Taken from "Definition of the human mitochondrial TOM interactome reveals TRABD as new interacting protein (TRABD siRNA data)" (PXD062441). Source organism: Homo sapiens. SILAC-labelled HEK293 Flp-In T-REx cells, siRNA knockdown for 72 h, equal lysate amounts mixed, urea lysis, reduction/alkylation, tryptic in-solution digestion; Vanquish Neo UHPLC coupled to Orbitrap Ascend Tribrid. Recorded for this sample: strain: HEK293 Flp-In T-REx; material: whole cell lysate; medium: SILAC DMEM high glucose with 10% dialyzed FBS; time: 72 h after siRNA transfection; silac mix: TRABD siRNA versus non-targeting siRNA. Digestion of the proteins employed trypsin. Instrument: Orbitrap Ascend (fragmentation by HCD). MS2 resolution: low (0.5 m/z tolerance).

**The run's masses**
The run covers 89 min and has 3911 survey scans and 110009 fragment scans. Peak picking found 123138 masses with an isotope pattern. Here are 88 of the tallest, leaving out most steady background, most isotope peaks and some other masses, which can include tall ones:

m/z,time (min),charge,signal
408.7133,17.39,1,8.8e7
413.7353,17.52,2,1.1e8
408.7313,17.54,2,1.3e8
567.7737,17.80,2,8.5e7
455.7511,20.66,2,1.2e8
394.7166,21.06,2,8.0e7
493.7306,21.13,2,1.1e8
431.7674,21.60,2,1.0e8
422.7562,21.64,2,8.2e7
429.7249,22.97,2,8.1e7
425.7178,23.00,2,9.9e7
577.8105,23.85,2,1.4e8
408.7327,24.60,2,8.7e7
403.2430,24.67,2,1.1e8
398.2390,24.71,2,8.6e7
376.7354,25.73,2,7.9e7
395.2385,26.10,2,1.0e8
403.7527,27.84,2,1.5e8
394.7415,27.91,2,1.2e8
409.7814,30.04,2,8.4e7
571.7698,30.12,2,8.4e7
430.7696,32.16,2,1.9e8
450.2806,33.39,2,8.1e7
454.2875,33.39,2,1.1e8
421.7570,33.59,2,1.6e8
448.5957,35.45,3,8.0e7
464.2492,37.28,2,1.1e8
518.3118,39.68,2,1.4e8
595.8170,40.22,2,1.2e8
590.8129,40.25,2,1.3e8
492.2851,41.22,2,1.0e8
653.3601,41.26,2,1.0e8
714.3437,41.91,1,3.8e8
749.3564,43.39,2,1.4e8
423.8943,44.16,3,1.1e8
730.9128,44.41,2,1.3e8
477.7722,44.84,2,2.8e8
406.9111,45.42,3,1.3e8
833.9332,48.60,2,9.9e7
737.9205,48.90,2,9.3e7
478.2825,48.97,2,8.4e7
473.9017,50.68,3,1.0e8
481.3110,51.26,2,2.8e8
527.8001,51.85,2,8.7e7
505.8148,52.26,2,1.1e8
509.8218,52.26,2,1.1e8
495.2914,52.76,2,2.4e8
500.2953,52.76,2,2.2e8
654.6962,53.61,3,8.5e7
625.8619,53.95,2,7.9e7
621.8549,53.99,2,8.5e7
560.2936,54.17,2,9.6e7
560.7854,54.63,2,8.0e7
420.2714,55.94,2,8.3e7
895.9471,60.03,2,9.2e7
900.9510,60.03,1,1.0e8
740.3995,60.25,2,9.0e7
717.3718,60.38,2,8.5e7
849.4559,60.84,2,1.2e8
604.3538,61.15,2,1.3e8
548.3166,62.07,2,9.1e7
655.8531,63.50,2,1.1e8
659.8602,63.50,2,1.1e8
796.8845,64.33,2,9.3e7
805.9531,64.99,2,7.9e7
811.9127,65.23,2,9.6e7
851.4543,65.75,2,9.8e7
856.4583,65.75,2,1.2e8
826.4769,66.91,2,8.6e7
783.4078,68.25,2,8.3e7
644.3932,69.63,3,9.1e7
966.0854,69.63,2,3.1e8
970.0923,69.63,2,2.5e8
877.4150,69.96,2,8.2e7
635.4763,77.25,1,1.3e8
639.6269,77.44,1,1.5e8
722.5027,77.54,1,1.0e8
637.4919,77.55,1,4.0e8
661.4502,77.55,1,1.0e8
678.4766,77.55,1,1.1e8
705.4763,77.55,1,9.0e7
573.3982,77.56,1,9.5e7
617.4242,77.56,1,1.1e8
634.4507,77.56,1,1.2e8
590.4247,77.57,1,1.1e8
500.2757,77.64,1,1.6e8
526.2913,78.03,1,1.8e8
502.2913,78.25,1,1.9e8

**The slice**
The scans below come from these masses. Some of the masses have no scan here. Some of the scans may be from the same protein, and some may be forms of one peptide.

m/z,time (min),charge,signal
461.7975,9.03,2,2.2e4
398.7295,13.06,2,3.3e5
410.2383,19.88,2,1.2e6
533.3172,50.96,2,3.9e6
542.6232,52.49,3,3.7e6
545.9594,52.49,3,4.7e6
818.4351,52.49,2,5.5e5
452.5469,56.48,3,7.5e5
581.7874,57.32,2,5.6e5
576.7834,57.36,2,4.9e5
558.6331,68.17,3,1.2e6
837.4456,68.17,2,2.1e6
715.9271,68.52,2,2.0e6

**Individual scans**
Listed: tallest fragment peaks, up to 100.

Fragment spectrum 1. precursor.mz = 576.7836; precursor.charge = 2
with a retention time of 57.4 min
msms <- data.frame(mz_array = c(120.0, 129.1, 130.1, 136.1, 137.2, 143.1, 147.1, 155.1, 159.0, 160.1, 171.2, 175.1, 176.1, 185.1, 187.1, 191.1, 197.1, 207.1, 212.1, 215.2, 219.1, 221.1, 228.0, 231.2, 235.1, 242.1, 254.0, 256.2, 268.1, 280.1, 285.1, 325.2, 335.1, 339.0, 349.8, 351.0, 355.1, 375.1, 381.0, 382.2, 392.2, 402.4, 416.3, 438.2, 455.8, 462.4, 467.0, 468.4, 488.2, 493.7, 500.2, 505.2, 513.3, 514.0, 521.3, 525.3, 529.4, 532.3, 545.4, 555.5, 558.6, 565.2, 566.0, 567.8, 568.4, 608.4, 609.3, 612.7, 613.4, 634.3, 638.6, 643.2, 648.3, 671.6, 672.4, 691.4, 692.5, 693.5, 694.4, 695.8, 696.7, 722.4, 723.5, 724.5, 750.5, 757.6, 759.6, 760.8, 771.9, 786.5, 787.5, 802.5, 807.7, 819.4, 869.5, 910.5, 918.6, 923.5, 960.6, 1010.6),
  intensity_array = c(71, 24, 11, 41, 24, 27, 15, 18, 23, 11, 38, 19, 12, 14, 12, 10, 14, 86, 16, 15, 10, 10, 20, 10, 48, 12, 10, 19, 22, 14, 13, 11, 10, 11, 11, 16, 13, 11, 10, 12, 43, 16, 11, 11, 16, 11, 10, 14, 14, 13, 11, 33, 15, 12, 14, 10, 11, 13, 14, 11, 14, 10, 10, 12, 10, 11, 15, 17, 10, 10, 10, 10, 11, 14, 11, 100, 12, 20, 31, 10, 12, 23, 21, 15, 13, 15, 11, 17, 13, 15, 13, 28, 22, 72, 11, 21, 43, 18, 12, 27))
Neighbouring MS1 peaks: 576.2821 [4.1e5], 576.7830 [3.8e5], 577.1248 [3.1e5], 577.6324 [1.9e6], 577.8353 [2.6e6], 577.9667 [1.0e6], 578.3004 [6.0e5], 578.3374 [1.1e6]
Peptide: SFVQWLGC[Carbamidomethyl]R
Probability correct: 99%
Close rivals: nothing close
From: Protein O-GlcNAcase (OGA, O60502)
Peaks accounted for:
120.0  immonium F
159.0  immonium W
175.1  y1
207.1  a2
235.1  b2
335.1  y2
392.2  y3
462.4  b4
505.2  y4
567.8  p-H2O++
648.3  b5
691.4  y5
692.5  y5 M+1
819.4  y6
918.6  y7

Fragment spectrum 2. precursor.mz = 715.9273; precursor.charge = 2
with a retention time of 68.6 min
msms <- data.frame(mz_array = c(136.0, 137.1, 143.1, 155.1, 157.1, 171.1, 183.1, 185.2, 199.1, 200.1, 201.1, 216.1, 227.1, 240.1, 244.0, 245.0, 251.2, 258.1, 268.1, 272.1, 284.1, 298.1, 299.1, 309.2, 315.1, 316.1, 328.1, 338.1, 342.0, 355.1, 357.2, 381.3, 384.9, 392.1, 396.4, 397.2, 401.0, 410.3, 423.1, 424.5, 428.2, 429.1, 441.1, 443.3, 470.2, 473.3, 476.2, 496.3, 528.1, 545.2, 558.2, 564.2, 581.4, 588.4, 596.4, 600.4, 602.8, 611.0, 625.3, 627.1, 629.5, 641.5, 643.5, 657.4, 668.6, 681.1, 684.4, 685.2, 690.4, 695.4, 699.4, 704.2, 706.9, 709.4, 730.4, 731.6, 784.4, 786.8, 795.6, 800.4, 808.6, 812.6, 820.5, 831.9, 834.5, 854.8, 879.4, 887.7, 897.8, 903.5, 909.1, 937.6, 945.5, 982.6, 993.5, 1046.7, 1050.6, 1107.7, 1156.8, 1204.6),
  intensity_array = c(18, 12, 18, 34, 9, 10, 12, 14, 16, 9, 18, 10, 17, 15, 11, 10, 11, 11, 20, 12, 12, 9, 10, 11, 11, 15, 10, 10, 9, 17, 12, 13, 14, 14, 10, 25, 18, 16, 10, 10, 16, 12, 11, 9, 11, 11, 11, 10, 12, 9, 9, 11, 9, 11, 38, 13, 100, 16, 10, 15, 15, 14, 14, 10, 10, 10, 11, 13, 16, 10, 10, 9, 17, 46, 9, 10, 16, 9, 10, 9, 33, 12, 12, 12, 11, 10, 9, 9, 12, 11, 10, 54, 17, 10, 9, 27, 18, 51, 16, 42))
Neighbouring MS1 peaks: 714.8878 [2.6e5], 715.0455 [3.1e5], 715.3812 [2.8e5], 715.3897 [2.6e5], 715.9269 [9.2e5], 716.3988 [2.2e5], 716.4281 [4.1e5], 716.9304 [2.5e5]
Peptide: LLPGIEVLWTGPK[Label:13C(6)15N(2)]
Probability correct: 99%
Close rivals: nothing close
From: Protein O-GlcNAcase (OGA, O60502)
Peaks accounted for:
155.1  y1
199.1  a2
227.1  b2
309.2  y3
381.3  b4
410.3  y4
596.4  y5
602.8  y11++
706.9  p-H2O++
709.4  y6
808.6  y7
937.6  y8
1050.6  y9
1107.7  y10
1204.6  y11

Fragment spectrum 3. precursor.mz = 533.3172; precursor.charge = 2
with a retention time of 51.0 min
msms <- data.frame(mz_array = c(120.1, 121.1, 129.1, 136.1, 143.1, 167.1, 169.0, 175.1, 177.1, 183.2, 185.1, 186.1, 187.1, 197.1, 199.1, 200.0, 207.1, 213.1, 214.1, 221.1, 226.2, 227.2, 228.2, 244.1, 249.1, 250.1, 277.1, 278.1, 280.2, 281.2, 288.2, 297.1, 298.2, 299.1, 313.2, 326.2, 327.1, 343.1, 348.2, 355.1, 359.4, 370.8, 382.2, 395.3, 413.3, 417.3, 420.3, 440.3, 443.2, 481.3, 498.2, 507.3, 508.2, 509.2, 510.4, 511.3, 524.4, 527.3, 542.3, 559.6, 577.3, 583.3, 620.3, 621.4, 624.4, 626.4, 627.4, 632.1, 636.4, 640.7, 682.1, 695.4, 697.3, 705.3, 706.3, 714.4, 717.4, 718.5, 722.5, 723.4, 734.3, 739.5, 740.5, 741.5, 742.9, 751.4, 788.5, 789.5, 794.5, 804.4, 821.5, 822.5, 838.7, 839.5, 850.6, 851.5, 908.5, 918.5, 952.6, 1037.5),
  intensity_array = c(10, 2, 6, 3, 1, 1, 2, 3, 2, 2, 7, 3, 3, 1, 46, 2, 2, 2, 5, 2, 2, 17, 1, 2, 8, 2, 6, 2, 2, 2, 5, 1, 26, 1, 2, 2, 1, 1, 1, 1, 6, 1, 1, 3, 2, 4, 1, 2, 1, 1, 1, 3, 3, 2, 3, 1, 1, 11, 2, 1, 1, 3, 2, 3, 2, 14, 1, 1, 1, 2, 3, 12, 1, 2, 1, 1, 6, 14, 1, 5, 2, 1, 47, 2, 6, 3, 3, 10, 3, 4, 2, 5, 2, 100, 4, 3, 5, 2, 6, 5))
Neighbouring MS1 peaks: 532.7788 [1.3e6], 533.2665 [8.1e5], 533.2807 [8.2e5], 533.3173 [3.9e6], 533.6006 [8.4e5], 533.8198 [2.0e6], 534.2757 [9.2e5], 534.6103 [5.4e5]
Peptide: LIVNVNDLR[Label:13C(6)15N(4)]
Probability correct: 99%
Close rivals: nothing close
From: DNA replication licensing factor MCM3 (MCM3, P25205)
Peaks accounted for:
185.1  y1
199.1  a2
227.2  b2
298.2  y2 or a3
395.3  y3-H2O
413.3  y3
527.3  y4
626.4  y5
627.4  y5 M+1
723.4  y6-NH3
740.5  y6
741.5  y6 M+1
751.4  b7-NH3
822.5  y7-NH3
839.5  y7
952.6  y8

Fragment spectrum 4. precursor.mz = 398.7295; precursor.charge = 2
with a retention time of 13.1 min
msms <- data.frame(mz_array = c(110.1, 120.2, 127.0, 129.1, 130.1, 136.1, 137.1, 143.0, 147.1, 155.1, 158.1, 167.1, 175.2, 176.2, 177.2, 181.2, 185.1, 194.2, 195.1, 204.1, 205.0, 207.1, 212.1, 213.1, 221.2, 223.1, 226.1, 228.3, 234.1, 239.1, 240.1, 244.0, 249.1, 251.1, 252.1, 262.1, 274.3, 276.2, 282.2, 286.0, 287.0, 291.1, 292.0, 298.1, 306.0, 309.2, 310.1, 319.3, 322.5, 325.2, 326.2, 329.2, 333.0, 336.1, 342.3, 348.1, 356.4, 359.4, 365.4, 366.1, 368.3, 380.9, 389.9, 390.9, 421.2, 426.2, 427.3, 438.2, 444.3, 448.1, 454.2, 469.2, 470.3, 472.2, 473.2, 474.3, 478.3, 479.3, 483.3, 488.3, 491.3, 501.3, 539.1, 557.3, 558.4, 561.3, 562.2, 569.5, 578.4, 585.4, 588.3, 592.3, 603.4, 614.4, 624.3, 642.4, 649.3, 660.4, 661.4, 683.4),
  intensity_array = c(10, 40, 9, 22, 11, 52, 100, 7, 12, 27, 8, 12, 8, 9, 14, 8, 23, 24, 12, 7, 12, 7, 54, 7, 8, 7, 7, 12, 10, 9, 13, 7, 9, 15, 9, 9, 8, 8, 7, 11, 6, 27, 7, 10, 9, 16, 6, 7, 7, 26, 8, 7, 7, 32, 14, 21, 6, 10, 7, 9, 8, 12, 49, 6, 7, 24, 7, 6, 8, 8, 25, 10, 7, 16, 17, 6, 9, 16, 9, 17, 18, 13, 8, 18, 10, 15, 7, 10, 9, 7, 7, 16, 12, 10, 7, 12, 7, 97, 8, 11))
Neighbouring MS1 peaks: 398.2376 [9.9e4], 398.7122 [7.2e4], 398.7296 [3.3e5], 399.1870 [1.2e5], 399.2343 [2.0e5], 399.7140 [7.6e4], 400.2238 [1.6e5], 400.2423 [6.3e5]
Peptide: K[Label:13C(6)15N(2)]GDYLGK[Label:13C(6)15N(2)]
Probability correct: 99%
Close rivals: nothing close
From: CTP synthase 1 (CTPS1, P17812)
Peaks accounted for:
136.1  immonium Y
137.1  y1-H2O
155.1  y1
177.2  b2-NH3
194.2  b2
212.1  y2
291.1  b3-H2O
309.2  b3
325.2  y3
389.9  p-H2O++
454.2  b4-H2O
472.2  b4
488.3  y4
603.4  y5
624.3  b6-H2O
642.4  b6
660.4  y6
661.4  y6 M+1

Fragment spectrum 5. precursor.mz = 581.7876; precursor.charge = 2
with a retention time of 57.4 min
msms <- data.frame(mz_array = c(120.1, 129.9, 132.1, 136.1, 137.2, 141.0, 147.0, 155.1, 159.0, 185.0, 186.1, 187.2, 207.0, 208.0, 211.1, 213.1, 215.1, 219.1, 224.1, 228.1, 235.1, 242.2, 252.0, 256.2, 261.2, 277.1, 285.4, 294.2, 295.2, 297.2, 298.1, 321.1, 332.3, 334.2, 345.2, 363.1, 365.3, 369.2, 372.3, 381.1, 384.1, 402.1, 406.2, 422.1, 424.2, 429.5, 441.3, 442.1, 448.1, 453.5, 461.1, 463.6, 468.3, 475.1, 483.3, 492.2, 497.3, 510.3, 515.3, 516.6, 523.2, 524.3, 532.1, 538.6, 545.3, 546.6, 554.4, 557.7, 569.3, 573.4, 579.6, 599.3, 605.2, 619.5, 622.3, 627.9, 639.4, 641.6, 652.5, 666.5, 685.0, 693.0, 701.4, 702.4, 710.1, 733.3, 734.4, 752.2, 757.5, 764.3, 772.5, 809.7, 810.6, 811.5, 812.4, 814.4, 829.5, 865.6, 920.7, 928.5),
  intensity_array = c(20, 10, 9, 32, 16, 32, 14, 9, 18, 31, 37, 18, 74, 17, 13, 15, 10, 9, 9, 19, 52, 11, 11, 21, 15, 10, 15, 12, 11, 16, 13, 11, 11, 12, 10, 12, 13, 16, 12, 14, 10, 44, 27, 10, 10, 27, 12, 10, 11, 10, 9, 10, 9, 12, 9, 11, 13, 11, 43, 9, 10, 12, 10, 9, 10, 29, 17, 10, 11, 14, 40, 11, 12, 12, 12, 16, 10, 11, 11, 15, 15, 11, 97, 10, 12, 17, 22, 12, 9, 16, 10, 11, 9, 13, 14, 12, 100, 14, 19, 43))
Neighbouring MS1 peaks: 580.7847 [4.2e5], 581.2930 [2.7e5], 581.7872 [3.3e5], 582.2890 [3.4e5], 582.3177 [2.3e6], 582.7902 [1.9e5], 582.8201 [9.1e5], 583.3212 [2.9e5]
Relative to scan 1, this peptide measures about 10.01 Da heavier. Recurring here: that scan's b2. Moved by the same mass: scan 1's y1 to 185.0, y2 to 345.2, y3 to 402.1, y4 to 515.3, y5 to 701.4.
Peptide: SFVQWLGC[Carbamidomethyl]R[Label:13C(6)15N(4)]
Probability correct: 99%
Close rivals: nothing close
From: Protein O-GlcNAcase (OGA, O60502)
Peaks accounted for:
120.1  immonium F
159.0  immonium W
185.0  y1
207.0  a2
235.1  b2
334.2  b3
345.2  y2
402.1  y3
515.3  y4
701.4  y5
702.4  y5 M+1
812.4  y6-NH3
829.5  y6
928.5  y7

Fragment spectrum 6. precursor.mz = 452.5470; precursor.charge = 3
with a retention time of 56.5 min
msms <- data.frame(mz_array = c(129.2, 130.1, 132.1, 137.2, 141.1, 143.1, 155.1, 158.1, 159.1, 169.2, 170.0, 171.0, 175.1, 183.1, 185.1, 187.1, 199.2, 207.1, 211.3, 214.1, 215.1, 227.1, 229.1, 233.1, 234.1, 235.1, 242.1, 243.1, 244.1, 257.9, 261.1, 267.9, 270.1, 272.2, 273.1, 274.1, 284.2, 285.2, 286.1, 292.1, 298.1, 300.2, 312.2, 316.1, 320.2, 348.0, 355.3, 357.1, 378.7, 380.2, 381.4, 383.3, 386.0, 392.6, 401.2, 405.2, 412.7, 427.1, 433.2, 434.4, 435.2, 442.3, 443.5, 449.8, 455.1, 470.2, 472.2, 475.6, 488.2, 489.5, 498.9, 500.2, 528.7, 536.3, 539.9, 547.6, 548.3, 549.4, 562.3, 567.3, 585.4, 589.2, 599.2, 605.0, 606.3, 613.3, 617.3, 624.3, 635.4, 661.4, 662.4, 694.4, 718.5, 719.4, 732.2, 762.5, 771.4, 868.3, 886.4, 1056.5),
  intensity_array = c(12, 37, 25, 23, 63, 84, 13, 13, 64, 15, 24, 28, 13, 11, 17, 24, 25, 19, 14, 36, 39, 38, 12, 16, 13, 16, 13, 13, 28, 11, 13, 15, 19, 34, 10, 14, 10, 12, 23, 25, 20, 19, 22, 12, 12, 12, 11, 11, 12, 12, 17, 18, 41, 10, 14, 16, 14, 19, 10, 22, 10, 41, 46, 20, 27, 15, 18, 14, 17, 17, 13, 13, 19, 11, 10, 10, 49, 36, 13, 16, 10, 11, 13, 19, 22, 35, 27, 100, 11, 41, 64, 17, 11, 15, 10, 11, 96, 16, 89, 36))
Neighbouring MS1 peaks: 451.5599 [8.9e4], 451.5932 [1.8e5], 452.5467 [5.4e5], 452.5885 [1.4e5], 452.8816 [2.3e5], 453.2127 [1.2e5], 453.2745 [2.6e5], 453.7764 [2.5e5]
Peptide: IWGLDFGDC[Carbamidomethyl]HK[Label:13C(6)15N(2)]
Probability correct: 99%
Close rivals: nothing close
From: WD repeat-containing protein 3 (WDR3, Q9UNX4)
Peaks accounted for:
137.2  y1-H2O
155.1  y1
159.1  immonium W
272.2  a2
292.1  y2
300.2  b2
470.2  b4
500.2  y8++
567.3  y4
585.4  b5
624.3  y5
771.4  y6
886.4  y7
1056.5  y9

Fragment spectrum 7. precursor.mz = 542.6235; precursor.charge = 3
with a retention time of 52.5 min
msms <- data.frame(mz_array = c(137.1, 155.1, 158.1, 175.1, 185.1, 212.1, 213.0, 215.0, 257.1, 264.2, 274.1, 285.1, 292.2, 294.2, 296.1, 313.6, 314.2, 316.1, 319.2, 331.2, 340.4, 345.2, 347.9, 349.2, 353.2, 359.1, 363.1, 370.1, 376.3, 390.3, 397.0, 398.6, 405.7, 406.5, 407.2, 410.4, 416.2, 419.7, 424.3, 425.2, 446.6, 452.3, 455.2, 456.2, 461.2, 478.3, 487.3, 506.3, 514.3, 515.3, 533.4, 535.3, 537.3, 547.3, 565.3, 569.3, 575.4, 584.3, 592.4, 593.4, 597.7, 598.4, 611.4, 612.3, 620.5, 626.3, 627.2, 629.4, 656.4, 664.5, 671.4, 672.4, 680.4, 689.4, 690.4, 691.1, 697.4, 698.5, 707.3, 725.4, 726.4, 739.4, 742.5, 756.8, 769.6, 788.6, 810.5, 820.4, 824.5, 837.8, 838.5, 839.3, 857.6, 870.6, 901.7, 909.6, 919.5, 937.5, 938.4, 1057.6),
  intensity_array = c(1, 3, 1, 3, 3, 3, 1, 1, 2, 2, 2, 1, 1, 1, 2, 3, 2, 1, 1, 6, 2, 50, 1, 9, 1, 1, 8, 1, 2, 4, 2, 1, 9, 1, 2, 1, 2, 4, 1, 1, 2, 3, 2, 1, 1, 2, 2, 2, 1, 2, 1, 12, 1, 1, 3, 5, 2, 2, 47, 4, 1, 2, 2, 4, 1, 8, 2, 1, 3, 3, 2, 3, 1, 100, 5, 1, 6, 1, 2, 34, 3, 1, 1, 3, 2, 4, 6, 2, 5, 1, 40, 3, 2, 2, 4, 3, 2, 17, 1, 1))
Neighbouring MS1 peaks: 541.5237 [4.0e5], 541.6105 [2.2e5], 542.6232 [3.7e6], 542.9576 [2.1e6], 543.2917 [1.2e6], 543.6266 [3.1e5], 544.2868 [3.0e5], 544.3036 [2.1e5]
Peptide: LC[Carbamidomethyl]SAHGVLVPGGFGVR
Probability correct: 99%
Close rivals: nothing close
From: CTP synthase 1 (CTPS1, P17812)
Peaks accounted for:
175.1  y1
331.2  y3
345.2  y7++
419.7  b8++
535.3  y5
569.3  b5
592.4  y6
593.4  y6 M+1
626.3  b6
627.2  b6 M+1
672.4  y7-NH3
689.4  y7
690.4  y7 M+1
697.4  a7
725.4  b7
788.6  y8
838.5  b8
839.3  b8 M+1
901.7  y9
937.5  b9
938.4  b9 M+1

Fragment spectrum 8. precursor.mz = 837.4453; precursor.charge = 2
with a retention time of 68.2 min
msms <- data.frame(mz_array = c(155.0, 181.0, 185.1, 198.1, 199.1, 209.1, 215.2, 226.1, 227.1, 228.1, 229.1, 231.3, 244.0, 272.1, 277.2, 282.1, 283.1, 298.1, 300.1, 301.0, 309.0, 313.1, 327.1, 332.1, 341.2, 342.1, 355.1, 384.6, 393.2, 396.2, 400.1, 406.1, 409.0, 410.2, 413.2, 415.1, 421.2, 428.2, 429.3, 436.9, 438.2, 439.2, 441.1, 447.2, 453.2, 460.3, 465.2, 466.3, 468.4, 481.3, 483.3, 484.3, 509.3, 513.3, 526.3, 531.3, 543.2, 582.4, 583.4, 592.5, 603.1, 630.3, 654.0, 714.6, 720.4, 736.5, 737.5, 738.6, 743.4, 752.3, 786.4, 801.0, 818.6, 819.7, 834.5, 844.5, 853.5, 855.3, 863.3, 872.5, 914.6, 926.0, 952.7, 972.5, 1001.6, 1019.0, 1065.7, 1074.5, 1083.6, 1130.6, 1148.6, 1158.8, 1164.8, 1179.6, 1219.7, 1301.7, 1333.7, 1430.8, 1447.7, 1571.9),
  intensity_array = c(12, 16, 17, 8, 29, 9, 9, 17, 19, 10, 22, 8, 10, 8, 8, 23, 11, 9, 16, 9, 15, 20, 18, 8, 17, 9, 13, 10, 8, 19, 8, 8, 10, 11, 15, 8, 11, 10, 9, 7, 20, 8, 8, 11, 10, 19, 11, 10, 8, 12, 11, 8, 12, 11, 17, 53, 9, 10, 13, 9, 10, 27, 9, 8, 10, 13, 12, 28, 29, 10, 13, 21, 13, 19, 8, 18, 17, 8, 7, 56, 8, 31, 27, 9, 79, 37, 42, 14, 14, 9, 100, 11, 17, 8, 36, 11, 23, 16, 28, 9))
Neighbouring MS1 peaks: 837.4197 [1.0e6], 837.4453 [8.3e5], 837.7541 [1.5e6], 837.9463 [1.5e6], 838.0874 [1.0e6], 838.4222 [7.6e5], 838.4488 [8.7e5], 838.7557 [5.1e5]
Peptide: LLNNAFEELVAFQR[Label:13C(6)15N(4)]
Probability correct: 99%
Close rivals: nothing close
From: DNA replication licensing factor MCM3 (MCM3, P25205)
Peaks accounted for:
185.1  y1
199.1  a2
227.1  b2
313.1  y2
341.2  b3
436.9  y7++
438.2  b4-NH3
460.3  y3
509.3  b5-NH3
513.3  y4-H2O
526.3  b5
531.3  y4
630.3  y5
743.4  y6
872.5  y7
1001.6  y8
1130.6  y9-H2O
1148.6  y9
1219.7  y10
1333.7  y11
1447.7  y12

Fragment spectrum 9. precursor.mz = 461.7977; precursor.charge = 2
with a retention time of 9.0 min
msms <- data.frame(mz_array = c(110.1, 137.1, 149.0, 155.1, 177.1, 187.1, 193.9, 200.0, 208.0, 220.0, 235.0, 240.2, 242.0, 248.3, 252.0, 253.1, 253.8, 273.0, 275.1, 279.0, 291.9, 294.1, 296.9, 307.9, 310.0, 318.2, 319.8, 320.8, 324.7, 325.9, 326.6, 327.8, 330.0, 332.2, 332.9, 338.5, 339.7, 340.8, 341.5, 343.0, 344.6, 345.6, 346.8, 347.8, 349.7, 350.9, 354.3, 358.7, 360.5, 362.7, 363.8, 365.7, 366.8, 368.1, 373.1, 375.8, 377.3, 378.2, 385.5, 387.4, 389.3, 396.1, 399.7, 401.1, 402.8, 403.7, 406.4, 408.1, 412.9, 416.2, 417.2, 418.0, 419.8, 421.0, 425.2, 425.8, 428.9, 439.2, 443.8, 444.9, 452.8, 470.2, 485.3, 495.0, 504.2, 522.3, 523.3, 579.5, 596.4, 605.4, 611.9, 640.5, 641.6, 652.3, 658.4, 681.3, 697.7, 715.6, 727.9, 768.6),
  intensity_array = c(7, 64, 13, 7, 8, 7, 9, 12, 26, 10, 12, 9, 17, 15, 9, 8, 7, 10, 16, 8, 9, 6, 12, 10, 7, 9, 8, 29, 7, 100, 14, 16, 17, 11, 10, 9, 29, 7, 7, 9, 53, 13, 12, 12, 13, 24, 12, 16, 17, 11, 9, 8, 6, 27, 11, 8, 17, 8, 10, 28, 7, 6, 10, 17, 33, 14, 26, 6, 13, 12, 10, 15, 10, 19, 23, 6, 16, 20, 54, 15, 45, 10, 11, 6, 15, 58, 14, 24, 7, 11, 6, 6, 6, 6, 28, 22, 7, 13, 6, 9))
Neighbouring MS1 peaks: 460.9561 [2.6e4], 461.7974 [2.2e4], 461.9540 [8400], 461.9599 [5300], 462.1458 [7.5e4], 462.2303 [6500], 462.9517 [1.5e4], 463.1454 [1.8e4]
Peptide: K[Label:13C(6)15N(2)]AK[Label:13C(6)15N(2)]LHSSK[Label:13C(6)15N(2)]
Probability correct: 75%
Close rivals: nothing close
From: WD repeat-containing protein 3 (WDR3, Q9UNX4), if the peptide is right
Peaks accounted for:
110.1  immonium H
137.1  y1-H2O
155.1  y1
208.0  b2
242.0  y2
439.2  b4-H2O
452.8  p-H2O++
681.3  b6

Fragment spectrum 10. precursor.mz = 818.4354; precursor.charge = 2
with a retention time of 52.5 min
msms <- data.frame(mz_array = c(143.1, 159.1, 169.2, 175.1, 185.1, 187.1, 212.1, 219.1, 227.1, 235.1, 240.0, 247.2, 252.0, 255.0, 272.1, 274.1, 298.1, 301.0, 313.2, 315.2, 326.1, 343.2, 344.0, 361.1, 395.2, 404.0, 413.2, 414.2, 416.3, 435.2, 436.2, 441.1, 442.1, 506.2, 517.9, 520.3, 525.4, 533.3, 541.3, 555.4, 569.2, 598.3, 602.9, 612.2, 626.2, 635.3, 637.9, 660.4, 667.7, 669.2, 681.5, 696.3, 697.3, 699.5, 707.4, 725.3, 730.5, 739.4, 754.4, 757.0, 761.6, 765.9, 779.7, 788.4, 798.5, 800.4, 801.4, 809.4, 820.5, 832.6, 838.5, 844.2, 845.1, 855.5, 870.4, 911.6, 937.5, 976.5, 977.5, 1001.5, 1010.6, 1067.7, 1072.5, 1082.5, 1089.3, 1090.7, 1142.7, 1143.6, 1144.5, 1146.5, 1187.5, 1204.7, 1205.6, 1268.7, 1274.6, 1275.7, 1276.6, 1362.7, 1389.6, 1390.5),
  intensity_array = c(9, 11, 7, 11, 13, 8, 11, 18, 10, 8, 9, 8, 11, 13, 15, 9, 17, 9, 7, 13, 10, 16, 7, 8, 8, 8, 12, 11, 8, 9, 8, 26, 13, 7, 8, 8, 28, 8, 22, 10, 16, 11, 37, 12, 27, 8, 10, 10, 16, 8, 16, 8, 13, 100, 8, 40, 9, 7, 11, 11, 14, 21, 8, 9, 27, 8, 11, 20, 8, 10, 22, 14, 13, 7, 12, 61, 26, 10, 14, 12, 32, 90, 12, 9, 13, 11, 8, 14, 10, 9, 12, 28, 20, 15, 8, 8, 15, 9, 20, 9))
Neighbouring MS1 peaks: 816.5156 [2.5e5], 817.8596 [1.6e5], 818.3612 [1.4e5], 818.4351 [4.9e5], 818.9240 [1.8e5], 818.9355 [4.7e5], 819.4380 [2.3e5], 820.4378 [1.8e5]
Relative to scan 7, the neutral mass is about 10.01 Da heavier. Recurring here: scan 7's b5, b6, b7, b8 and b9. Shifted by that mass: that scan's y1 to 185.1, y7 to 699.5, y8 to 798.5, y9 to 911.6.
Peptide: LC[Carbamidomethyl]SAHGVLVPGGFGVR[Label:13C(6)15N(4)]
Probability correct: 99%
Close rivals: nothing close
From: CTP synthase 1 (CTPS1, P17812)
Peaks accounted for:
185.1  y1
274.1  b2
343.2  b3-H2O
361.1  b3
541.3  a5
569.2  b5
598.3  a6
602.9  y12++
626.2  b6
697.3  a7
699.5  y7
707.4  b7-H2O
725.3  b7
798.5  y8
809.4  p-H2O++
820.5  b8-H2O
838.5  b8
911.6  y9
937.5  b9
1010.6  y10
1067.7  y11
1204.7  y12
1205.6  y12 M+1
1362.7  y14

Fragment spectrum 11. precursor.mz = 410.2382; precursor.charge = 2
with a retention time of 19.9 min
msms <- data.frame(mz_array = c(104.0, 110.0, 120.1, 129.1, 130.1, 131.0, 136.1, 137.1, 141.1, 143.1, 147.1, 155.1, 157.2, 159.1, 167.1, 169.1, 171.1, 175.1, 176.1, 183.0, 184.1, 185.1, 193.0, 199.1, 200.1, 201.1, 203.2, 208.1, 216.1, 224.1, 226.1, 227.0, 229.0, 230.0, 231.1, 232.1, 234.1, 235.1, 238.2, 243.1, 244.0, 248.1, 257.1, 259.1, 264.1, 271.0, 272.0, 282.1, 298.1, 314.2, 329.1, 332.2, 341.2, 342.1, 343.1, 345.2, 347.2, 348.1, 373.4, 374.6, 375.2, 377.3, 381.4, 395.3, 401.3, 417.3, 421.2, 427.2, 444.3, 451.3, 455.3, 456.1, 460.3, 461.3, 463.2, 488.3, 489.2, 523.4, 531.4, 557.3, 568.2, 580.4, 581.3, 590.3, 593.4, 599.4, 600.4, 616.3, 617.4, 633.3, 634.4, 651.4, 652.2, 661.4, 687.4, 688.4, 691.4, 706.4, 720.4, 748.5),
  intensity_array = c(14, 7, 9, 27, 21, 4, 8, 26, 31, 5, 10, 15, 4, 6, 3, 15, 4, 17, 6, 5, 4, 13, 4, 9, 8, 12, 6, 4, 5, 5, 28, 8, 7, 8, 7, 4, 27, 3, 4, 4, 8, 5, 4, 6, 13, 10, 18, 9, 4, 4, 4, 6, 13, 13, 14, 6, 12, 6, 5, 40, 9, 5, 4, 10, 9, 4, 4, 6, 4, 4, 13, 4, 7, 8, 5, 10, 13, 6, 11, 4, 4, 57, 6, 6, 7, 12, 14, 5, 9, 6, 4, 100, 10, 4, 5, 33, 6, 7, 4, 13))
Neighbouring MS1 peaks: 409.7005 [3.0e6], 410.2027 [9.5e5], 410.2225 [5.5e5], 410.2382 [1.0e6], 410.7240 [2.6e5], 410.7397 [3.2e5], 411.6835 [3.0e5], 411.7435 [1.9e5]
Peptide: APAGQLPR[Label:13C(6)15N(4)]
Probability correct: 99%
Close rivals: nothing close
From: DNA replication licensing factor MCM3 (MCM3, P25205)
Peaks accounted for:
141.1  a2
167.1  y1-H2O
169.1  b2
185.1  y1
282.1  y2
374.6  y7++
377.3  y3-H2O
395.3  y3
401.3  p-H2O++
523.4  y4
580.4  y5
581.3  y5 M+1
617.4  b7-H2O
651.4  y6
652.2  y6 M+1
748.5  y7

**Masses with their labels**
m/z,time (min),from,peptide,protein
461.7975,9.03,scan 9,K[Label:13C(6)15N(2)]AK[Label:13C(6)15N(2)]LHSSK[Label:13C(6)15N(2)] (uncertain),"WDR3, if the peptide is right"
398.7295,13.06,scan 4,K[Label:13C(6)15N(2)]GDYLGK[Label:13C(6)15N(2)],CTPS1
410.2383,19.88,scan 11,APAGQLPR[Label:13C(6)15N(4)],MCM3
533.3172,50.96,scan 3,LIVNVNDLR[Label:13C(6)15N(4)],MCM3
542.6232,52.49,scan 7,LC[Carbamidomethyl]SAHGVLVPGGFGVR,CTPS1
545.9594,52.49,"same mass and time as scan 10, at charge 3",LC[Carbamidomethyl]SAHGVLVPGGFGVR[Label:13C(6)15N(4)],CTPS1
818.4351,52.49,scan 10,LC[Carbamidomethyl]SAHGVLVPGGFGVR[Label:13C(6)15N(4)],CTPS1
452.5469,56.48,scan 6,IWGLDFGDC[Carbamidomethyl]HK[Label:13C(6)15N(2)],WDR3
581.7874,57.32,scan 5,SFVQWLGC[Carbamidomethyl]R[Label:13C(6)15N(4)],OGA
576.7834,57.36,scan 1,SFVQWLGC[Carbamidomethyl]R,OGA
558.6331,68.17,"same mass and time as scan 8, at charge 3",LLNNAFEELVAFQR[Label:13C(6)15N(4)],MCM3
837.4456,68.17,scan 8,LLNNAFEELVAFQR[Label:13C(6)15N(4)],MCM3
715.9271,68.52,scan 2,LLPGIEVLWTGPK[Label:13C(6)15N(2)],OGA

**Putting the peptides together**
- Scans 1, 2 and 5: 2 peptides of Protein O-GlcNAcase (OGA, O60502). These scans cover residues 241-253 and 656-664 of its 916 residues.
- Scans 3, 8 and 11: 3 peptides of DNA replication licensing factor MCM3 (MCM3, P25205). These scans cover residues 47-55, 65-78 and 208-215 of its 808 residues.
- Scans 4, 7 and 10: 2 peptides of CTP synthase 1 (CTPS1, P17812). These scans cover residues 103-109 and 361-376 of its 591 residues.